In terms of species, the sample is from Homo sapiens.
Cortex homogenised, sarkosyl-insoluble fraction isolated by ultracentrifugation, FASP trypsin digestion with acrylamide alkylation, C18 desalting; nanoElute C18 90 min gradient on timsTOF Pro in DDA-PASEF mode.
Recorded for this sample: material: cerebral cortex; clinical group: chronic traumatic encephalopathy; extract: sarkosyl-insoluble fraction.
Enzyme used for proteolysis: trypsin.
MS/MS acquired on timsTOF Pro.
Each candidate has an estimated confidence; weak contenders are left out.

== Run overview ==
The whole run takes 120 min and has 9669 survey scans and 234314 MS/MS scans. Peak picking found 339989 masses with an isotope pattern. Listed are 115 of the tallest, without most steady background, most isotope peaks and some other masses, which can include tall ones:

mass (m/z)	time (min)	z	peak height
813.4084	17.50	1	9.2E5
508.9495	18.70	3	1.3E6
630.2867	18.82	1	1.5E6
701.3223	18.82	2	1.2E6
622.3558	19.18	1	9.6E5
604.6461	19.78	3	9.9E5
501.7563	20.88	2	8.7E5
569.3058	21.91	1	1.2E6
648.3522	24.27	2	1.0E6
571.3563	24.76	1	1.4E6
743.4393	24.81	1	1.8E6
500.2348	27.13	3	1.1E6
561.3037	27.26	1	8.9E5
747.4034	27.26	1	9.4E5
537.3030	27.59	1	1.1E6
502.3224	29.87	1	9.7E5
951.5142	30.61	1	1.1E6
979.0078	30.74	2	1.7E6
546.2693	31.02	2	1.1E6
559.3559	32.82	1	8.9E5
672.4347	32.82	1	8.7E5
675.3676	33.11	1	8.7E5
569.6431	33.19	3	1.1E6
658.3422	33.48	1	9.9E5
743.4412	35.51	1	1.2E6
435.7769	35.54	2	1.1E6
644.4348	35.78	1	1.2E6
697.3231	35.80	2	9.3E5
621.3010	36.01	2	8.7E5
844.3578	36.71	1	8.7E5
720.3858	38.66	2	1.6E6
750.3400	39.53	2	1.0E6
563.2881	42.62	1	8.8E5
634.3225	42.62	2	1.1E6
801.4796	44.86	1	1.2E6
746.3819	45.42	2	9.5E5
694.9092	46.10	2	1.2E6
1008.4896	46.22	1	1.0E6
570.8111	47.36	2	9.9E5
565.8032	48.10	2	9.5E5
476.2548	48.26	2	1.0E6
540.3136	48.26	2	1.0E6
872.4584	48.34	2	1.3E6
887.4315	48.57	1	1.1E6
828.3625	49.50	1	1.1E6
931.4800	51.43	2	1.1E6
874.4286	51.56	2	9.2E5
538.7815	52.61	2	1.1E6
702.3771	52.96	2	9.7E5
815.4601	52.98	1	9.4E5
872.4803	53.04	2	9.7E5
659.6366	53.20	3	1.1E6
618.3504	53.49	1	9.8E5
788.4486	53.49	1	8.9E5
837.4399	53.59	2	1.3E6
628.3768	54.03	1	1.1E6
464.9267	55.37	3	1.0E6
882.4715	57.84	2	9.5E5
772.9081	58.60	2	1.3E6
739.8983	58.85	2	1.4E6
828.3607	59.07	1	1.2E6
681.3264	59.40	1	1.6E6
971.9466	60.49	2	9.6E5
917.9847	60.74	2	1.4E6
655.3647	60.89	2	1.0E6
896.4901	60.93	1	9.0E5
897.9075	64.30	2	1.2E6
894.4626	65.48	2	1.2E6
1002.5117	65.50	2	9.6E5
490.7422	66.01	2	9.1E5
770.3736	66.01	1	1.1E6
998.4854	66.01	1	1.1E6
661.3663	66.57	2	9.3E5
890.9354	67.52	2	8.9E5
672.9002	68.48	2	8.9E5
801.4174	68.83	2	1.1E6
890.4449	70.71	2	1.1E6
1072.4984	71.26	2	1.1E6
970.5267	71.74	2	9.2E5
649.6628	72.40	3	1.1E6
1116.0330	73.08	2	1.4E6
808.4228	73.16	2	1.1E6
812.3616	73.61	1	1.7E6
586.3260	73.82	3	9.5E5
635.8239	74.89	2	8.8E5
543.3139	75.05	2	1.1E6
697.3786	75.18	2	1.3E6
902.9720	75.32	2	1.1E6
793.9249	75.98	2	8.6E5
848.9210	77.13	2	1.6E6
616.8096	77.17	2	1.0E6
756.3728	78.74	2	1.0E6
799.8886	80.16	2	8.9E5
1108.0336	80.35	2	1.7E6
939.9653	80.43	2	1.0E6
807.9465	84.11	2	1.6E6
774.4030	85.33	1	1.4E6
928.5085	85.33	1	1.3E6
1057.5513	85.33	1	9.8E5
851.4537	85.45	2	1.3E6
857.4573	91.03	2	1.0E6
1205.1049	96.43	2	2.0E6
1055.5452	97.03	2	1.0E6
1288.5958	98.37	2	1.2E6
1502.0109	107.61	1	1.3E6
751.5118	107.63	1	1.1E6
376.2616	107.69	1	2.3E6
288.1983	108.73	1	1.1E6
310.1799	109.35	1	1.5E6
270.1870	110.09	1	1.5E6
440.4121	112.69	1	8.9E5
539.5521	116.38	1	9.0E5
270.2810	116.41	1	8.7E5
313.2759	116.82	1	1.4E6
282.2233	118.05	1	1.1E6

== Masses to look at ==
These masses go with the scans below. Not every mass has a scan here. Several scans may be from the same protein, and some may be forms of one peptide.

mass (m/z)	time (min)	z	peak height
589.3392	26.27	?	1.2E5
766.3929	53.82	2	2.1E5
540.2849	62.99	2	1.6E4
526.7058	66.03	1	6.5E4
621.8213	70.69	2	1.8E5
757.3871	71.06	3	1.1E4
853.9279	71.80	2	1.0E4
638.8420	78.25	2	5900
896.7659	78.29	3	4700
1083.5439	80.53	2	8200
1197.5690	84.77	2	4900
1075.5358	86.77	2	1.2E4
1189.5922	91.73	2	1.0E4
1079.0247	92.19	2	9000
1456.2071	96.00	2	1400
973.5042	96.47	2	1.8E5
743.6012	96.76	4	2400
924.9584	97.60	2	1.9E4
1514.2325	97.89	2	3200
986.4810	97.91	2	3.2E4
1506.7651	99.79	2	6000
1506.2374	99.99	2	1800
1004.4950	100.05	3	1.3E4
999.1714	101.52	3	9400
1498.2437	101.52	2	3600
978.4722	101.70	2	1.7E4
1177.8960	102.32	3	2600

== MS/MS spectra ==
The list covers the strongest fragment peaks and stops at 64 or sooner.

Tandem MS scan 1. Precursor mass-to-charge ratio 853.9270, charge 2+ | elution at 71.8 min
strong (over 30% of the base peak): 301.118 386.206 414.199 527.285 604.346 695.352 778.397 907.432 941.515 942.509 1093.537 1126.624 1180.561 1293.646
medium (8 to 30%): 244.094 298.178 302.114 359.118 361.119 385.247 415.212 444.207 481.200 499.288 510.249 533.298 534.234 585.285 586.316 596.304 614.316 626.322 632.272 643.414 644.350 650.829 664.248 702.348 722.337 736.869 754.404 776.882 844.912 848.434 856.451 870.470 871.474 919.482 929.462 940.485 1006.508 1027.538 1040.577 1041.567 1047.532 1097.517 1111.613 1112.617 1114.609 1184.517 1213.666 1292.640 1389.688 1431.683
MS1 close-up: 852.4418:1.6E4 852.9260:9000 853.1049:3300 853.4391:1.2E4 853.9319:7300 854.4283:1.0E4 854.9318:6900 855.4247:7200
Fragment ions:
- y6+, 604.346
- y7+, 778.397
- y8+, 907.432
- y9+, 1006.508
- y10+, 1093.537
- y11+, 1180.561
- y12+, 1293.646
- b2+, 244.094
- b3+, 301.118
- b4+, 414.199
- b5+, 527.285
- b6+, 614.316
- b9+, 929.462
- y13-NH3++, 695.352
- b6-H2O+, 596.304
- a4+, 386.206
- a5+, 499.288
- p-H2O++, 844.912
Leading candidate: NEGLISSVEC(pam)PFGGVK
Probability: 99%
Could also be: none

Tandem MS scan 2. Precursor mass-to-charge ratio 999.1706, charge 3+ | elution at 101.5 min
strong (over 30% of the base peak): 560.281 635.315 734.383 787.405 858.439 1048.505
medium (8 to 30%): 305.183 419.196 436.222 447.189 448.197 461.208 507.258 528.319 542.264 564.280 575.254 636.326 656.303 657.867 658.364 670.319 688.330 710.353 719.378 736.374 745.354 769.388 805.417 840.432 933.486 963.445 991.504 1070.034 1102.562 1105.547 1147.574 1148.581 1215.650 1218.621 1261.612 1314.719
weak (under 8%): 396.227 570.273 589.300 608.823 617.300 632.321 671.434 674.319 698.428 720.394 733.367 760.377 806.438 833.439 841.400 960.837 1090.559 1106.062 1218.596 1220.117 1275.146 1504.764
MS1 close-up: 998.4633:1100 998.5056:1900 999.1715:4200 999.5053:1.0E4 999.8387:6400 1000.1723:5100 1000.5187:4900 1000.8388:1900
Fragment ions:
- y3+, 305.183
- y4+, 436.222
- y5+, 507.258
- y6+, 564.280
- y7+, 635.315
- y8+, 734.383
- y9+, 805.417
- y10+, 933.486
- y11+, 1048.505
- y12+, 1147.574
- y13+, 1261.612
- y15++, 710.353
- y17++, 841.400
- y25++, 1218.621
- y26++, 1275.146
- b4+, 447.189
- b5+, 560.281
- b6+, 617.300
- b7+, 674.319
- b8+, 787.405
- b9+, 858.439
- b11+, 1102.562
- b12+, 1215.650
- b13+, 1314.719
- y4-NH3+, 419.196
- b5-H2O+, 542.264
- b7-H2O+, 656.303
- b8-H2O+, 769.388
- b9-H2O+, 840.432
- a6+, 589.300
- int(SMEL), 461.208
- int(PFIVFD), 719.378
- y12+ 13C, 1148.581
Leading candidate: VSMELGGLAPFIVFDSANVDQAVAGAMASK
Probability: 99%
Could also be: none

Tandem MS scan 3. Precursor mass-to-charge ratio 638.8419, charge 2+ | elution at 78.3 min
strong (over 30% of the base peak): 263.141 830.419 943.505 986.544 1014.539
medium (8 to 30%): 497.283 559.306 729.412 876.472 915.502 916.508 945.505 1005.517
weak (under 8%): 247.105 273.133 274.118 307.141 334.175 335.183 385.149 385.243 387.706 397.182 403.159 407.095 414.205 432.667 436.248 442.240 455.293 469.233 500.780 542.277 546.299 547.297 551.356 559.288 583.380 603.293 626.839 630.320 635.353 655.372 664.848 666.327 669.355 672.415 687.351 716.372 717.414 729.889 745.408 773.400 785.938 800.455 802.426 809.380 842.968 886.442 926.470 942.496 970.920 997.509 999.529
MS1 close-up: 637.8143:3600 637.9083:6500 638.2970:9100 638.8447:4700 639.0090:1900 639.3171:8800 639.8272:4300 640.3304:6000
Fragment ions:
- y2+, 263.141
- y3+, 334.175
- b5+, 603.293
- b6+, 716.372
- b7+, 773.400
- b8+, 830.419
- b9+, 943.505
- b10+, 1014.539
- b9-NH3+, 926.470
- b10-NH3+, 997.509
- b11-H2O++, 547.297
- a7+, 745.408
- a8+, 802.426
- a10+, 986.544
- p-NH3++, 630.320
Leading candidate: RVSMELGGLAPF
Probability: 99%
Could also be: none

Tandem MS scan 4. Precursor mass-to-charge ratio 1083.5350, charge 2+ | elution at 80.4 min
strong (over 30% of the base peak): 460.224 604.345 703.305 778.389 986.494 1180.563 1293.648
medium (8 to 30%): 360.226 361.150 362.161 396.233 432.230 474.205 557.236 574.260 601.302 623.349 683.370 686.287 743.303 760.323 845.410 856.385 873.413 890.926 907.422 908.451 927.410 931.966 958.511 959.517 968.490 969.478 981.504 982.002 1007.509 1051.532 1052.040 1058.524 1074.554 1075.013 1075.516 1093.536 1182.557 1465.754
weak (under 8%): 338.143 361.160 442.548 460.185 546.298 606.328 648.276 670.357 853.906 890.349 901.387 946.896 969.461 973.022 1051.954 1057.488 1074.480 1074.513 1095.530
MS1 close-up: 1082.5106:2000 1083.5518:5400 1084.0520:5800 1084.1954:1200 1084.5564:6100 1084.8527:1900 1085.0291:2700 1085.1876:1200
Relative to scan 1, this peptide measures about 459.22 Da heavier. The peaks in common include scan 1's y6+, y7+, y8+, y10+, y11+ and y12+. Moved by the same mass: scan 1's b2+ to 703.305 (b7+ here), b3+ to 760.323 (b8+ here), b4+ to 873.413 (b9+ here), b5+ to 986.494 (b10+ here).
Fragment ions:
- y4+, 360.226
- y6+, 604.345
- y7+, 778.389
- y8+, 907.422
- y10+, 1093.536
- y11+, 1180.563
- y12+, 1293.648
- y18++, 931.966
- y19++, 981.504
- b4+, 361.150
- b5+, 460.224
- b6+, 574.260
- b7+, 703.305
- b8+, 760.323
- b9+, 873.413
- b10+, 986.494
- y10-H2O+, 1075.516
- y16-NH3++, 845.410
- b6-NH3+, 557.236
- b7-NH3+, 686.287
- b8-NH3+, 743.303
- b9-NH3+, 856.385
- b10-H2O+, 968.490
- b10-NH3+, 969.478
- a5+, 432.230
- p-CH4SO++, 1051.532
- p-H2O++, 1074.513
- p-NH3++, 1075.013
- y19++ 13C, 982.002
- p-CH4SO++ 13C, 1052.040
Leading candidate: GM(ox)VGVNEGLISSVEC(pam)PFGGVK
Probability: 99%
Could also be: none

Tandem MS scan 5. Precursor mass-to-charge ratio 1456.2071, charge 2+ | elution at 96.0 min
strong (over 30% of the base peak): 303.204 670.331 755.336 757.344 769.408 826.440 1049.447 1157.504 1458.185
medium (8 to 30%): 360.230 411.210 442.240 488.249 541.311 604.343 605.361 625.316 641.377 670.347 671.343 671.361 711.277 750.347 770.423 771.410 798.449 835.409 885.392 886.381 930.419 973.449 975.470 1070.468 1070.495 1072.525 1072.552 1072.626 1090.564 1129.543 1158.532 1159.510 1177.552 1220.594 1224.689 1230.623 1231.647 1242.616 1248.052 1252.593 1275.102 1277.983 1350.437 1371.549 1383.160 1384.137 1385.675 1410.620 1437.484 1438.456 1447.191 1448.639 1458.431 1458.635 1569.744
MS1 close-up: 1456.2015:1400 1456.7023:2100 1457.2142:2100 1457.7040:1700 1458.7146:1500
Fragment ions:
- y3+, 303.204
- y4+, 360.230
- y6+, 604.343
- y7+, 755.336
- y10+, 1070.495
- y11+, 1157.504
- y15+, 1569.744
- y24++, 1242.616
- b6+, 670.347
- b7+, 769.408
- b8+, 826.440
- b9+, 973.449
- b10+, 1072.525
- b11+, 1129.543
- y12-H2O+, 1252.593
- y23-NH3++, 1177.552
- p-H2O++, 1447.191
Leading candidate: VAEQLEVGM(ox)VGVNEGLISSVEC(triox)PFGGVK
Probability: 90%
Could also be: none

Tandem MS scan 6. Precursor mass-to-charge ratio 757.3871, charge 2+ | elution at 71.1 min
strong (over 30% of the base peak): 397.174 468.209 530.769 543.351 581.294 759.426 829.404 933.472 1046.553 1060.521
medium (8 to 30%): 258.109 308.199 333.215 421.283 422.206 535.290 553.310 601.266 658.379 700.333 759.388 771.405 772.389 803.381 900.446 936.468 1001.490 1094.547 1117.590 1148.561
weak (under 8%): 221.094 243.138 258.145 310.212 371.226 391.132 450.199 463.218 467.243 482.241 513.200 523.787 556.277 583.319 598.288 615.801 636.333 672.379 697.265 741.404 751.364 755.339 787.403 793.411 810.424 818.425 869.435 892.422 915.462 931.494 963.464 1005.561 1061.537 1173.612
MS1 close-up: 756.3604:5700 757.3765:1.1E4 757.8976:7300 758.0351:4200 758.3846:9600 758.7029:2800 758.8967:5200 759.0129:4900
Fragment ions:
- y3+, 333.215
- y5+, 543.351
- y6+, 658.379
- y7+, 759.426
- y8+, 933.472
- y8++, 467.243
- y9+, 1046.553
- y9++, 523.787
- y10+, 1117.590
- b4+, 397.174
- b5+, 468.209
- b6+, 581.294
- b7+, 755.339
- y8-H2O+, 915.462
- b5-H2O+, 450.199
- int(GEA), 258.109
- int(PLV), 310.212
- int(C(pam)TD), 391.132
Leading candidate: (pyro)-EVGEAIC(pam)TDPLVSK
Probability: 75%
Could also be: something unlisted - 25%

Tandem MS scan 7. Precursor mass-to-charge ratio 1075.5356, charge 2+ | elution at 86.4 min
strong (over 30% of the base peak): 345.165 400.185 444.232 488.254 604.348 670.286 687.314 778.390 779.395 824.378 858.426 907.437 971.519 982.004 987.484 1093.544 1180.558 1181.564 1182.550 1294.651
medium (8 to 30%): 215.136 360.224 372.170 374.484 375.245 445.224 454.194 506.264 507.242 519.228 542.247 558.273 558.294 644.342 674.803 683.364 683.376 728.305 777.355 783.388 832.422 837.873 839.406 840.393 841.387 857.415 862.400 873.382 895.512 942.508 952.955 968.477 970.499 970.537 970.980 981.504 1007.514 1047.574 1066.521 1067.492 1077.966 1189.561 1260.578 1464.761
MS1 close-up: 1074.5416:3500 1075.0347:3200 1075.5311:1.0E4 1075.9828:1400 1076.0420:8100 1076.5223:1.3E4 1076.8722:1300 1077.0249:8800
Against scan 4, this peptide measures about 16.00 Da lighter. Recurring here: that scan's y4+, y6+, y7+, y8+, y10+, y11+ and y19++. Shifted by that mass: scan 4's b5+ to 444.232, b6+ to 558.273, b7+ to 687.314, b9+ to 857.415, b10+ to 970.499.
Fragment ions:
- y4+, 360.224
- y6+, 604.348
- y7+, 778.390
- y8+, 907.437
- y10+, 1093.544
- y11+, 1180.558
- y19++, 981.504
- b4+, 345.165
- b5+, 444.232
- b6+, 558.273
- b7+, 687.314
- b9+, 857.415
- b10+, 970.499
- b7-NH3+, 670.286
- b9-H2O+, 839.406
- b9-NH3+, 840.393
- a10+, 942.508
- p-H2O++, 1066.521
- int(GVNE), 400.185
- y19++ 13C, 982.004
- y11+ 13C, 1181.564
Leading candidate: GMVGVNEGLISSVEC(pam)PFGGVK
Probability: 99%
Could also be: none

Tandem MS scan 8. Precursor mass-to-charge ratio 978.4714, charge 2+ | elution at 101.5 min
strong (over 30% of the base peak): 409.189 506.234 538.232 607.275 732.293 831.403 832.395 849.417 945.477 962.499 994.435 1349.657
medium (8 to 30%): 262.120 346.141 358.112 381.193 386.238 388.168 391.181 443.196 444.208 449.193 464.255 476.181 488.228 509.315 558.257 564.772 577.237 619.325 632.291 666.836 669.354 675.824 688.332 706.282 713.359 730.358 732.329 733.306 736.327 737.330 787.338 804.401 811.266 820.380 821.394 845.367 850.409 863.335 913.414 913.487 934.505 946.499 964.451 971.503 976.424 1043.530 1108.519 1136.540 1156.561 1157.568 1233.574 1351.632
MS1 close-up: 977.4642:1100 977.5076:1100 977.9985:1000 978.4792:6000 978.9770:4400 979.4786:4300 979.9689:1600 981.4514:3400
Fragment ions:
- y4+, 506.234
- y5+, 607.275
- y7+, 820.380
- y8+, 994.435
- b2+, 262.120
- b3+, 409.189
- b4+, 538.232
- b6+, 736.327
- b7+, 849.417
- b8+, 962.499
- b9+, 1136.540
- b11+, 1349.657
- y6-H2O+, 688.332
- y8-H2O+, 976.424
- b3-H2O+, 391.181
- b7-H2O+, 831.403
- b7-NH3+, 832.395
- b8-NH3+, 945.477
- b10-NH3+, 1233.574
- a3+, 381.193
- a8+, 934.505
- int(C(pam)NV), 388.168
- int(VTQD), 444.208
- int(TQDM), 476.181
Leading candidate: NFFEPTLLC(pam)NVTQDML
Probability: 99%
Could also be: none

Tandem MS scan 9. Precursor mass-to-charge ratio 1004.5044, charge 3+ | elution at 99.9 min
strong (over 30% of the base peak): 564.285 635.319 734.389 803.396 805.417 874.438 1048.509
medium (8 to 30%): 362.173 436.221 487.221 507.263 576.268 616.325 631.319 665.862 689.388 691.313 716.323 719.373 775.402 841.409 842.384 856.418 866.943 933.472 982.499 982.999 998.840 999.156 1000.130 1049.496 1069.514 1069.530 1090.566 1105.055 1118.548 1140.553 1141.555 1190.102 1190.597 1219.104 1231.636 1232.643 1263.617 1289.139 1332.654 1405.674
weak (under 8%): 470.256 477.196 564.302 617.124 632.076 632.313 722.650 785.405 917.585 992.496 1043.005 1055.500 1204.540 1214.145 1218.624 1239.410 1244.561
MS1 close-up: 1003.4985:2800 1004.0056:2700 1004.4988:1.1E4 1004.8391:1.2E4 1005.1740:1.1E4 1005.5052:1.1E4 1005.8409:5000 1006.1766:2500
Compared with scan 2, the neutral mass is about 16.00 Da heavier. Recurring here: scan 2's y6+, y7+, y8+, y9+, y10+, y11+, y17++ and y25++. Moved by the same mass: scan 2's b8+ to 803.396, b9+ to 874.438, b11+ to 1118.548, b12+ to 1231.636.
Fragment ions:
- y4+, 436.221
- y5+, 507.263
- y6+, 564.285
- y7+, 635.319
- y8+, 734.389
- y9+, 805.417
- y10+, 933.472
- y11+, 1048.509
- y13++, 631.319
- y14+, 1332.654
- y17++, 841.409
- y21++, 1069.530
- y22++, 1105.055
- y24++, 1190.102
- y25++, 1218.624
- b5+, 576.268
- b8+, 803.396
- b9+, 874.438
- b11+, 1118.548
- b12+, 1231.636
- b9-H2O+, 856.418
- a8+, 775.402
- a11+, 1090.566
- p-NH3+++, 998.840
- int(VFD), 362.173
- int(PFIVFD), 719.373
- y24++ 13C, 1190.597
Leading candidate: VSM(ox)ELGGLAPFIVFDSANVDQAVAGAMASK
Probability: 99%
Could also be: none

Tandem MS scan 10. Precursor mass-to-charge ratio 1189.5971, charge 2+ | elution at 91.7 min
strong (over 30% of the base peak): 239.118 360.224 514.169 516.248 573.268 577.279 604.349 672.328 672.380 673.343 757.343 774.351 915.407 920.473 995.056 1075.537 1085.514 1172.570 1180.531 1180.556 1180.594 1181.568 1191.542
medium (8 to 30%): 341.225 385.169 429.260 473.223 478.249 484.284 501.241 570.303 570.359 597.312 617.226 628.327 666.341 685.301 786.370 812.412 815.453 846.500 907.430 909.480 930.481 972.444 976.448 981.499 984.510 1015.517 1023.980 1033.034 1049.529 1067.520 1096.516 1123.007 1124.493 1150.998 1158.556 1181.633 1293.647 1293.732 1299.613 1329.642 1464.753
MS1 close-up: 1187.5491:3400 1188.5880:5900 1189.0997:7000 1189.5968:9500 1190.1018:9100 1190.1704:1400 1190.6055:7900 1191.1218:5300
Relative to scan 7, the neutral mass is about 228.12 Da heavier. The peaks in common include scan 7's y4+, y6+, y8+, y11+ and y19++. Shifted by that mass: that scan's b9+ to 1085.514 (b11+ here).
Fragment ions:
- y4+, 360.224
- y6+, 604.349
- y8+, 907.430
- y11+, 1180.556
- y12+, 1293.647
- y19++, 981.499
- y21++, 1075.537
- b5+, 516.248
- b6+, 573.268
- b7+, 672.328
- b8+, 786.370
- b9+, 915.407
- b10+, 972.444
- b11+, 1085.514
- b11-H2O+, 1067.520
- b12-NH3+, 1181.568
- p-H2O++, 1180.594
Leading candidate: EVGMVGVNEGLISSVEC(pam)PFGGVK
Probability: 98%
Could also be: none

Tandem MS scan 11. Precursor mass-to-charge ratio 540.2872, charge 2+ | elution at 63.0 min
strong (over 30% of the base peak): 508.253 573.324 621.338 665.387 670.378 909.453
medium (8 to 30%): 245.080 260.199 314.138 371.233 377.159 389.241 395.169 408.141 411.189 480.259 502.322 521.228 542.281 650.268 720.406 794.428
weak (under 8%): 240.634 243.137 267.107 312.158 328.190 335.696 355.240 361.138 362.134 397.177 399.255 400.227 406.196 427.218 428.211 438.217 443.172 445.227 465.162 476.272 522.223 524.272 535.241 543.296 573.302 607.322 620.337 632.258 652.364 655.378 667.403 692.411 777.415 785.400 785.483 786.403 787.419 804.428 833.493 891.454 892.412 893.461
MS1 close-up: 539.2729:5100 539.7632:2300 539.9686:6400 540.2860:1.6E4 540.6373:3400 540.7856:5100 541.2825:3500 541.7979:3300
Fragment ions:
- y2+, 260.199
- y3+, 389.241
- y4+, 502.322
- y5+, 665.387
- y6+, 794.428
- y7+, 909.453
- y3-H2O+, 371.233
- y6-NH3+, 777.415
- y7-H2O+, 891.454
- b4-H2O+, 397.177
- int(EYL), 406.196
- int(DEY), 408.141
- int(IDEY), 521.228
- int(EYLE), 535.241
Leading candidate: GIDEYLELK
Probability: 99%
Could also be: none

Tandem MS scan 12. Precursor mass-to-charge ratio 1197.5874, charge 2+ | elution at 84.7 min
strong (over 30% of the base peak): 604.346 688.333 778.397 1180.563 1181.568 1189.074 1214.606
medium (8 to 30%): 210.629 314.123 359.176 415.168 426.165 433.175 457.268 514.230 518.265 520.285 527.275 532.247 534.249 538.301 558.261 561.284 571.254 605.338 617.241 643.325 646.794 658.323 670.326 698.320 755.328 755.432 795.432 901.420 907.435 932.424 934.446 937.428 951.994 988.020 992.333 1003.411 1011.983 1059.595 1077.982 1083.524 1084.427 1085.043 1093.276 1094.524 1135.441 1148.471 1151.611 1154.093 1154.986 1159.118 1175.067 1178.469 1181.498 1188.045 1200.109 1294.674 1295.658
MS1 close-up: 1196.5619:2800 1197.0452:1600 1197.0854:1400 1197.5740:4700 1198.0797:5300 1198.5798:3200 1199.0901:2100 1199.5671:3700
Compared with scan 10, the neutral mass is about 15.98 Da heavier. Recurring here: scan 10's y6+, y8+ and y11+. Shifted by that mass, divided by the ion's charge: scan 10's y21++ to 1083.524.
Fragment ions:
- y6+, 604.346
- y7+, 778.397
- y8+, 907.435
- y11+, 1180.563
- y21++, 1083.524
- b4+, 433.175
- b5+, 532.247
- b7+, 688.333
- b12+, 1214.606
- b4-H2O+, 415.168
- b5-H2O+, 514.230
- b6-H2O+, 571.254
- b7-H2O+, 670.326
- p-NH3++, 1189.074
- y11+ 13C, 1181.568
Leading candidate: EVGM(ox)VGVNEGLISSVEC(pam)PFGGVK
Probability: 90%
Could also be: none

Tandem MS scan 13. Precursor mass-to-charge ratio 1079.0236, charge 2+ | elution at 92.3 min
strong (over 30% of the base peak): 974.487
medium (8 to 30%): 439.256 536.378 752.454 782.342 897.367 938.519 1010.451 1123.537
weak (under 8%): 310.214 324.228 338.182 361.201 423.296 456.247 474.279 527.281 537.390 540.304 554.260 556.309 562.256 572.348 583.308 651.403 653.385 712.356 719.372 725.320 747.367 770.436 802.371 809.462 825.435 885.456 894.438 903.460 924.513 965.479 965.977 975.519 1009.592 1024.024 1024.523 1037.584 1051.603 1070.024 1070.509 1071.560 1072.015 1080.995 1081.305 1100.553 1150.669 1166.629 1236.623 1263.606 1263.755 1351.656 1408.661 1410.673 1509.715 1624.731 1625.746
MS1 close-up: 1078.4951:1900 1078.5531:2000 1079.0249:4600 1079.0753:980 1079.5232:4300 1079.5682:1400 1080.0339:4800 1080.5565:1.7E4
Fragment ions:
- y2+, 361.201
- y3+, 474.279
- y6+, 770.436
- y7+, 885.456
- y9+, 1100.553
- y10+, 1263.606
- y11+, 1410.673
- b5+, 456.247
- b6+, 527.281
- b8+, 747.367
- b9+, 894.438
- a8+, 719.372
- p-H2O++, 1070.024
- p-NH3++, 1070.509
Leading candidate: ADVGLAGYFYSQDPAQIWR
Probability: 90%
Could also be: none

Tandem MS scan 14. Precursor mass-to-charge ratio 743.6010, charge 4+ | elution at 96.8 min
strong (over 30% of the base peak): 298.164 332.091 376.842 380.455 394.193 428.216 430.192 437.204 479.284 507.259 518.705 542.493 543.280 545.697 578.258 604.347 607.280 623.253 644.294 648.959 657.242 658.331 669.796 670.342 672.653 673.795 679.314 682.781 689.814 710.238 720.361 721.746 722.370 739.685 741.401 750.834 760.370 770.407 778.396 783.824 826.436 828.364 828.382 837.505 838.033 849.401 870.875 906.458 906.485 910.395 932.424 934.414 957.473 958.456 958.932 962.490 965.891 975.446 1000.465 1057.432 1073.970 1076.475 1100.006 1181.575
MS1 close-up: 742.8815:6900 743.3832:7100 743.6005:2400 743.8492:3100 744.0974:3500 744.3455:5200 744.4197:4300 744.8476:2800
Fragment ions:
- y6+, 604.347
- y7+, 778.396
- y12++, 673.795
- b4+, 428.216
- b6+, 670.342
- b8+, 826.436
- b9+, 957.473
Leading candidate: VAEQLEVGMVGVNEGLISSVEC(pam)PFGGVK and an iron(III) ion in place of three protons (+52.911 Da), position not fixed by the fragments
Probability: 40%
Could also be: something unlisted - 60%

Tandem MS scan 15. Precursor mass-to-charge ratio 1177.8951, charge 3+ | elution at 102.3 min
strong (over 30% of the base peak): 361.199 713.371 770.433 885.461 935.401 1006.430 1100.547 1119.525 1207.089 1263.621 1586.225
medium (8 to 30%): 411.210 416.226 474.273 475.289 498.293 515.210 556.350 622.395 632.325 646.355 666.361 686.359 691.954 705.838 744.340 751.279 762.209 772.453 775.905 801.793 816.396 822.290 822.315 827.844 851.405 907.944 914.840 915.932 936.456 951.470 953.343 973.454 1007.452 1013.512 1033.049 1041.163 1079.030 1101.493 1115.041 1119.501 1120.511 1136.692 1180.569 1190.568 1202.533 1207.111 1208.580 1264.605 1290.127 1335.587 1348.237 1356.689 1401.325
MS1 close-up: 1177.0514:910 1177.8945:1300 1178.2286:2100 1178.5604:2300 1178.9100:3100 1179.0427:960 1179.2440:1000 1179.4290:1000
Against scan 13, the neutral mass is about 1374.63 Da heavier. Recurring here: scan 13's y2+, y3+, y6+, y7+, y9+ and y10+.
Fragment ions:
- y2+, 361.199
- y3+, 474.273
- y6+, 770.433
- y7+, 885.461
- y8+, 1013.512
- y9+, 1100.547
- y10+, 1263.621
- y11++, 705.838
- y14++, 851.405
- y15++, 907.944
- y16++, 936.456
- y19++, 1079.030
- y22++, 1207.089
- b6+, 751.279
- b7+, 822.315
- b8+, 935.401
- b9+, 1006.430
- b10+, 1119.525
- b11+, 1190.568
- y24-H2O++, 1290.127
- b10-H2O+, 1101.493
Leading candidate: FDTEEEAIAIANAADVGLAGYFYSQDPAQIWR
Probability: 99%
Could also be: none

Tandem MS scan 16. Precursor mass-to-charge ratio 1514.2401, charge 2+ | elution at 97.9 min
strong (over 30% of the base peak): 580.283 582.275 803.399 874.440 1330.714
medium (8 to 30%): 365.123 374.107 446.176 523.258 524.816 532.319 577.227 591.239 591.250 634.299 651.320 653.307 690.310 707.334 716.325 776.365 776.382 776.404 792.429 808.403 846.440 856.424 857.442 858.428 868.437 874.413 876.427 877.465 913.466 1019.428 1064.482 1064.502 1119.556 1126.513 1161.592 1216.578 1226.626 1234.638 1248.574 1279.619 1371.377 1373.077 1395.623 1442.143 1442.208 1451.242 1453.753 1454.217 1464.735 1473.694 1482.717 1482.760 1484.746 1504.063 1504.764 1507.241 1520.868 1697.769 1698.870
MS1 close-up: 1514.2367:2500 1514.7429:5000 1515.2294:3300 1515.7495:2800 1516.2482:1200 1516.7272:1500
Compared with scan 9, the neutral mass is about 15.97 Da heavier. Recurring here: scan 9's b8+ and b9+. Shifted by that mass, divided by the ion's charge: that scan's y11+ to 1064.502, y25++ to 1226.626.
Fragment ions:
- y5+, 523.258
- y6+, 580.283
- y7+, 651.320
- y11+, 1064.502
- y17+, 1697.769
- y25++, 1226.626
- y29++, 1464.735
- b7+, 690.310
- b8+, 803.399
- b9+, 874.440
- b13+, 1330.714
- y7-NH3+, 634.299
- b9-H2O+, 856.424
- a9+, 846.440
Leading candidate: VSM(ox)ELGGLAPFIVFDSANVDQAVAGAM(ox)ASK
Probability: 90%
Could also be: none

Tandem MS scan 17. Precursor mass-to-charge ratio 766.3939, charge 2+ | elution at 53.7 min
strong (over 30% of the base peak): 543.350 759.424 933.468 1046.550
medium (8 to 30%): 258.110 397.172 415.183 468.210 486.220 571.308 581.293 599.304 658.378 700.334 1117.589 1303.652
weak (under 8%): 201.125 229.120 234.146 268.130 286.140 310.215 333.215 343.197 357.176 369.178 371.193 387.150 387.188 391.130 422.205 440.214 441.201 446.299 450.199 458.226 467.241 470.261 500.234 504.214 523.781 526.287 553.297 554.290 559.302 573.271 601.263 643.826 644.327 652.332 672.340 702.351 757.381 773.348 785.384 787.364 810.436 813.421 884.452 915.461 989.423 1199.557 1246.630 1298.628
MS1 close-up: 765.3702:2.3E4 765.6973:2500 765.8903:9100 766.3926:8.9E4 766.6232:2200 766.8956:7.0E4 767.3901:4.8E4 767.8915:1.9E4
Fragment ions:
- y2+, 234.146
- y3+, 333.215
- y4+, 446.299
- y5+, 543.350
- y6+, 658.378
- y7+, 759.424
- y8+, 933.468
- y8++, 467.241
- y9+, 1046.550
- y9++, 523.781
- y10+, 1117.589
- y10++, 559.302
- y11+, 1246.630
- y12+, 1303.652
- y12++, 652.332
- b2+, 229.120
- b3+, 286.140
- b4+, 415.183
- b5+, 486.220
- b6+, 599.304
- b7+, 773.348
- b9+, 989.423
- b11+, 1199.557
- b12+, 1298.628
- y8-H2O+, 915.461
- y8-H2O++, 458.226
- y12-NH3++, 643.826
- b3-H2O+, 268.130
- b4-H2O+, 397.172
- b5-H2O+, 468.210
- b6-H2O+, 581.293
- a2+, 201.125
- a4+, 387.188
- a6+, 571.308
- p-H2O++, 757.381
- int(GEA), 258.110
- int(PLV), 310.215
- int(VGEA), 357.176
- int(GEAI), 371.193
- int(C(pam)TD), 391.130
- int(IC(pam)TD), 504.214
- y12-NH3++ 13C, 644.327
Leading candidate: EVGEAIC(pam)TDPLVSK
Probability: 99%
Could also be: none

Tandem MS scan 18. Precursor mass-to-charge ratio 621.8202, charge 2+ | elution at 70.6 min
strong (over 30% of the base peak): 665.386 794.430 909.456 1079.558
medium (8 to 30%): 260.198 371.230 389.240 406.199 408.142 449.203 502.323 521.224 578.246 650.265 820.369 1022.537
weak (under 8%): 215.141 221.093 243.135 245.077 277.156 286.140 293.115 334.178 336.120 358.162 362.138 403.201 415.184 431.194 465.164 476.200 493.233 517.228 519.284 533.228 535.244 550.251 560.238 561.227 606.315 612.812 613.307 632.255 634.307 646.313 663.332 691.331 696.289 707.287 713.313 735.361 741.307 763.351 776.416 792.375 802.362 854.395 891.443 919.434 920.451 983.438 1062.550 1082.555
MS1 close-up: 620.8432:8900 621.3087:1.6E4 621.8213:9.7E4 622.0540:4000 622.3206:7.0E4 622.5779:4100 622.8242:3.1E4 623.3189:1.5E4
Against scan 11, the neutral mass is about 163.07 Da heavier. Shared peaks include that scan's y2+, y3+, y4+, y5+, y6+ and y7+.
Fragment ions:
- y2+, 260.198
- y3+, 389.240
- y4+, 502.323
- y5+, 665.386
- y6+, 794.430
- y7+, 909.456
- y8+, 1022.537
- y9+, 1079.558
- b2+, 221.093
- b3+, 334.178
- b4+, 449.203
- b5+, 578.246
- b6+, 741.307
- b7+, 854.395
- b8+, 983.438
- y3-H2O+, 371.230
- y6-H2O+, 776.416
- y7-H2O+, 891.443
- y9-NH3+, 1062.550
- b4-H2O+, 431.194
- b5-H2O+, 560.238
- a5+, 550.251
- a6+, 713.313
- p-H2O++, 612.812
- p-NH3++, 613.307
- int(LE-CO), 215.141
- int(LE), 243.135
- int(DE), 245.077
- int(YL), 277.156
- int(GID), 286.140
- int(EY), 293.115
- int(IDE), 358.162
- int(EYL), 406.199
- int(DEY), 408.142
- int(GIDE), 415.184
- int(YLEL), 519.284
- int(IDEY), 521.224
- int(EYLE), 535.244
Leading candidate: YGIDEYLELK
Probability: 99%
Could also be: none

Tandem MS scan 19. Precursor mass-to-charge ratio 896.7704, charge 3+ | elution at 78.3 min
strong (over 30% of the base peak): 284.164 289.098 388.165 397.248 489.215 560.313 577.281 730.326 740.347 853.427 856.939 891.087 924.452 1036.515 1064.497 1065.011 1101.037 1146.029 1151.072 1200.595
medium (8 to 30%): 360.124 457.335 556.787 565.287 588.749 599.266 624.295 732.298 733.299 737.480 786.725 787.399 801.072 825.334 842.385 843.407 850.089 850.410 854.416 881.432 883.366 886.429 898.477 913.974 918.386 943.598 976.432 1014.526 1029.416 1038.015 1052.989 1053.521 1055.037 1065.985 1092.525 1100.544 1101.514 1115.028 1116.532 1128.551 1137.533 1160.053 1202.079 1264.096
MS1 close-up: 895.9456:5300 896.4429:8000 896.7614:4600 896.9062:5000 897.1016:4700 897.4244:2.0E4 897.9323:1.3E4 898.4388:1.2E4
Fragment ions:
- y15++, 856.939
- y18++, 1036.515
- y19++, 1100.544
- y20++, 1151.072
- y21++, 1200.595
- b2+, 289.098
- b3+, 388.165
- b4+, 489.215
- b6+, 732.298
- b8+, 976.432
- b5-H2O+, 599.266
- p-NH3+++, 891.087
- y19++ 13C, 1101.037
Leading candidate: C(pam)NVTQDMLC(pam)THEETFGPLAPVIK
Probability: 90%
Could also be: none

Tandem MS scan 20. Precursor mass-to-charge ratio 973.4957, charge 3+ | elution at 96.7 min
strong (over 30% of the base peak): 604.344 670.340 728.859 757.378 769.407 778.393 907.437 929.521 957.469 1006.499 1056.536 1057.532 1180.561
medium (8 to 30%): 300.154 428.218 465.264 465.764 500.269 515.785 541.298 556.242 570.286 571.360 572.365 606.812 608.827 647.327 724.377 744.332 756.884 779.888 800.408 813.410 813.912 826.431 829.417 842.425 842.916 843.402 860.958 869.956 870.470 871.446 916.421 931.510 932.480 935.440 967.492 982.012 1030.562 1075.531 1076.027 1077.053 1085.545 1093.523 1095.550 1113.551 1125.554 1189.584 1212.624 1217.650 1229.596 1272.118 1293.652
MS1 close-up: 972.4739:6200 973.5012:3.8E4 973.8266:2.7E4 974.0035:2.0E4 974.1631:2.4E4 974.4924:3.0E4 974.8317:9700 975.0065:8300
Compared with scan 10, the neutral mass is about 540.29 Da heavier. Recurring here: that scan's y6+, y8+, y11+, y12+ and y21++. Moved by the same mass: that scan's b5+ to 1056.536 (b10+ here), b6+ to 1113.551 (b11+ here), b7+ to 1212.624 (b12+ here).
Fragment ions:
- y6+, 604.344
- y7+, 778.393
- y8+, 907.437
- y9+, 1006.499
- y10+, 1093.523
- y11+, 1180.561
- y12+, 1293.652
- y12++, 647.327
- y21++, 1075.531
- y23++, 1189.584
- b3+, 300.154
- b4+, 428.218
- b5+, 541.298
- b6+, 670.340
- b7+, 769.407
- b8+, 826.431
- b9+, 957.469
- b10+, 1056.536
- b11+, 1113.551
- b12+, 1212.624
- b11-H2O+, 1095.550
- p-H2O+++, 967.492
- b10+ 13C, 1057.532
- y21++ 13C, 1076.027
Leading candidate: VAEQLEVGMVGVNEGLISSVEC(pam)PFGGVK
Probability: 99%
Could also be: none

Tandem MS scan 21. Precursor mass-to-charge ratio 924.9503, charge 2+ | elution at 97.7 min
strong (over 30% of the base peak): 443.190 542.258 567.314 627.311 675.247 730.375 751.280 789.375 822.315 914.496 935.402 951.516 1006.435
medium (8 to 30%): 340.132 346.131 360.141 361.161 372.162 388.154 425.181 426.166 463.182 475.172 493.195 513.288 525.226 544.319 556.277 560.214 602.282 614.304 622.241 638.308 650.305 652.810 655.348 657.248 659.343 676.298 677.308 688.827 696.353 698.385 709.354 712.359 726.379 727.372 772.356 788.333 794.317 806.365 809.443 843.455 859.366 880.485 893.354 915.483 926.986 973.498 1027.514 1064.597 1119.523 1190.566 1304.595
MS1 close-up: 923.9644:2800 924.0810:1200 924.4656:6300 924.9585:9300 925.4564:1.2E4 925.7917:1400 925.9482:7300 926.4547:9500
Relative to scan 15, the neutral mass is about 1682.78 Da lighter. Shared peaks include scan 15's b6+, b7+, b8+, b9+, b10+ and b11+.
Fragment ions:
- y7+, 659.343
- y8+, 730.375
- y9+, 843.455
- y10+, 914.496
- b4+, 493.195
- b5+, 622.241
- b6+, 751.280
- b7+, 822.315
- b8+, 935.402
- b9+, 1006.435
- b10+, 1119.523
- b11+, 1190.566
- b12+, 1304.595
- y8-H2O+, 712.359
- a7+, 794.317
- int(TEE), 360.141
- int(DTEE), 475.172
Leading candidate: FDTEEEAIAIANAADVGL
Probability: 99%
Could also be: none

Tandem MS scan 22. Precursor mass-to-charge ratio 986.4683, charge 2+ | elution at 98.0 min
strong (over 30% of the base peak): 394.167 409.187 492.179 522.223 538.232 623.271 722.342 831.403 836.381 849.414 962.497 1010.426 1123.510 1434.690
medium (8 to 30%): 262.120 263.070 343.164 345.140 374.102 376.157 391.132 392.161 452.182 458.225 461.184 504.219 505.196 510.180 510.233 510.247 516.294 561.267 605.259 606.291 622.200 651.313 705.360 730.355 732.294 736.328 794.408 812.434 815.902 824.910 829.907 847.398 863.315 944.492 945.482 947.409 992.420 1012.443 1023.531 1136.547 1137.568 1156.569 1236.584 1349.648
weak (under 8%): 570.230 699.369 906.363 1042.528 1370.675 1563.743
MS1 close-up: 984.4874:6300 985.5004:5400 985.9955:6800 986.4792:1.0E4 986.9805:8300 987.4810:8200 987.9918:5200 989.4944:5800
Relative to scan 8, this peptide measures about 15.99 Da heavier. Recurring here: scan 8's b2+, b3+, b4+, b6+, b7+, b8+, b9+ and b11+. Moved by the same mass: scan 8's y4+ to 522.223, y5+ to 623.271, y7+ to 836.381, y8+ to 1010.426.
Fragment ions:
- y3+, 394.167
- y4+, 522.223
- y5+, 623.271
- y6+, 722.342
- y7+, 836.381
- y8+, 1010.426
- y9+, 1123.510
- y10+, 1236.584
- y12+, 1434.690
- y13+, 1563.743
- b2+, 262.120
- b3+, 409.187
- b4+, 538.232
- b6+, 736.328
- b7+, 849.414
- b8+, 962.497
- b9+, 1136.547
- b11+, 1349.648
- y3-H2O+, 376.157
- y4-CH4SO+, 458.225
- y4-H2O+, 504.219
- y4-NH3+, 505.196
- y5-H2O+, 605.259
- y8-H2O+, 992.420
- b3-NH3+, 392.161
- b7-H2O+, 831.403
- b8-H2O+, 944.492
- b8-NH3+, 945.482
- a4+, 510.233
- int(DM(ox)), 263.070
- int(TQD), 345.140
- int(TQDM(ox)), 492.179
Leading candidate: NFFEPTLLC(pam)NVTQDM(ox)L
Probability: 99%
Could also be: none

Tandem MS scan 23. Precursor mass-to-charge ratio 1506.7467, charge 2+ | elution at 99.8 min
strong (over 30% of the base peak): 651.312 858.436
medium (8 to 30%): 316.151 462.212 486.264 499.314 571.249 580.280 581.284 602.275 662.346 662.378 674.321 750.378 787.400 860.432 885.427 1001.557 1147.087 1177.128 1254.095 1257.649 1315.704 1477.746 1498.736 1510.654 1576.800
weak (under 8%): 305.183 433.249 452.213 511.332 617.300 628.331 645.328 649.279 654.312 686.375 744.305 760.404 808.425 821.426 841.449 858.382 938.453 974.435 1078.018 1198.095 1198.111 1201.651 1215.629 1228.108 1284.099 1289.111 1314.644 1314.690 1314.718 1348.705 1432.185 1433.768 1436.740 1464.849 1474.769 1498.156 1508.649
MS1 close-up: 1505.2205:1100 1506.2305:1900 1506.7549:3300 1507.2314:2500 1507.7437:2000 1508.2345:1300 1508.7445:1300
Relative to scan 2, this peptide measures about 16.99 Da heavier. Shared peaks include scan 2's b6+, b7+, b8+, b9+, b12+, b13+ and y3+.
Fragment ions:
- y3+, 305.183
- y4+, 452.213
- y6+, 580.280
- y7+, 651.312
- y8+, 750.378
- y9+, 821.426
- y21++, 1078.018
- b6+, 617.300
- b7+, 674.321
- b8+, 787.400
- b9+, 858.436
- b12+, 1215.629
- b13+, 1314.718
- b15+, 1576.800
Leading candidate: VSMELGGLAPFIVFDSAN(deam)VDQAVAGAM(ox)ASK
Probability: 55%
Could also be: VSMELGGLAPFIVFDSANVDQ(deam)AVAGAM(ox)ASK - 15%; VSMELGGLAPFIVFDSANVDQAVAGAM(ox)ASK as its M+1 isotope - 10%; something unlisted - 20%

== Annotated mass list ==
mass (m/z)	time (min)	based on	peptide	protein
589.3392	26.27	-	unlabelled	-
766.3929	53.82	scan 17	EVGEAIC(pam)TDPLVSK	ALDH5A1
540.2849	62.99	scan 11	GIDEYLELK	ALDH5A1
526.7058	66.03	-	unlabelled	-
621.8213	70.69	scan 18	YGIDEYLELK	ALDH5A1
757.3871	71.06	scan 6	(pyro)-EVGEAIC(pam)TDPLVSK (uncertain)	ALDH5A1, if the peptide is right
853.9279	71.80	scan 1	NEGLISSVEC(pam)PFGGVK	ALDH5A1
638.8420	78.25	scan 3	RVSMELGGLAPF	ALDH5A1
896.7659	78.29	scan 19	C(pam)NVTQDMLC(pam)THEETFGPLAPVIK	ALDH5A1
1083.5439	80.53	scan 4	GM(ox)VGVNEGLISSVEC(pam)PFGGVK	ALDH5A1
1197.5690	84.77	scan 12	EVGM(ox)VGVNEGLISSVEC(pam)PFGGVK	ALDH5A1
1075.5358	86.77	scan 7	GMVGVNEGLISSVEC(pam)PFGGVK	ALDH5A1
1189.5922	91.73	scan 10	EVGMVGVNEGLISSVEC(pam)PFGGVK	ALDH5A1
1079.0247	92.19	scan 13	ADVGLAGYFYSQDPAQIWR	ALDH5A1
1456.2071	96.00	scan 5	VAEQLEVGM(ox)VGVNEGLISSVEC(triox)PFGGVK	ALDH5A1
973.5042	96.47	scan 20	VAEQLEVGMVGVNEGLISSVEC(pam)PFGGVK	ALDH5A1
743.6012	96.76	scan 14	VAEQLEVGMVGVNEGLISSVEC(pam)PFGGVK with an iron(III) ion in place of three protons (+52.911 Da); the site is not settled (only a guess)	ALDH5A1, if the peptide is right
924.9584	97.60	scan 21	FDTEEEAIAIANAADVGL	ALDH5A1
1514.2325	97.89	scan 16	VSM(ox)ELGGLAPFIVFDSANVDQAVAGAM(ox)ASK	ALDH5A1
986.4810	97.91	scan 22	NFFEPTLLC(pam)NVTQDM(ox)L	ALDH5A1
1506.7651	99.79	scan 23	VSMELGGLAPFIVFDSAN(deam)VDQAVAGAM(ox)ASK (modification uncertain)	ALDH5A1
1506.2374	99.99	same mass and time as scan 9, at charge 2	VSM(ox)ELGGLAPFIVFDSANVDQAVAGAMASK	ALDH5A1
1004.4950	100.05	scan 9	VSM(ox)ELGGLAPFIVFDSANVDQAVAGAMASK	ALDH5A1
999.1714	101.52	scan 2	VSMELGGLAPFIVFDSANVDQAVAGAMASK	ALDH5A1
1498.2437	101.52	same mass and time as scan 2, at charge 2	VSMELGGLAPFIVFDSANVDQAVAGAMASK	ALDH5A1
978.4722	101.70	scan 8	NFFEPTLLC(pam)NVTQDML	ALDH5A1
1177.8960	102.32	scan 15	FDTEEEAIAIANAADVGLAGYFYSQDPAQIWR	ALDH5A1

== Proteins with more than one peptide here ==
- Scans 1, 2, 3, 4, 5, 7, 8, 9, 10, 11, 12, 13, 15, 16, 17, 18, 19, 20, 21, 22 and 23: 14 peptides of Succinate-semialdehyde dehydrogenase, mitochondrial (ALDH5A1, P51649). These scans cover residues 266-279, 302-332, 418-508 and 519-528 of its 535 residues. Scans 6 and 14 may belong here too.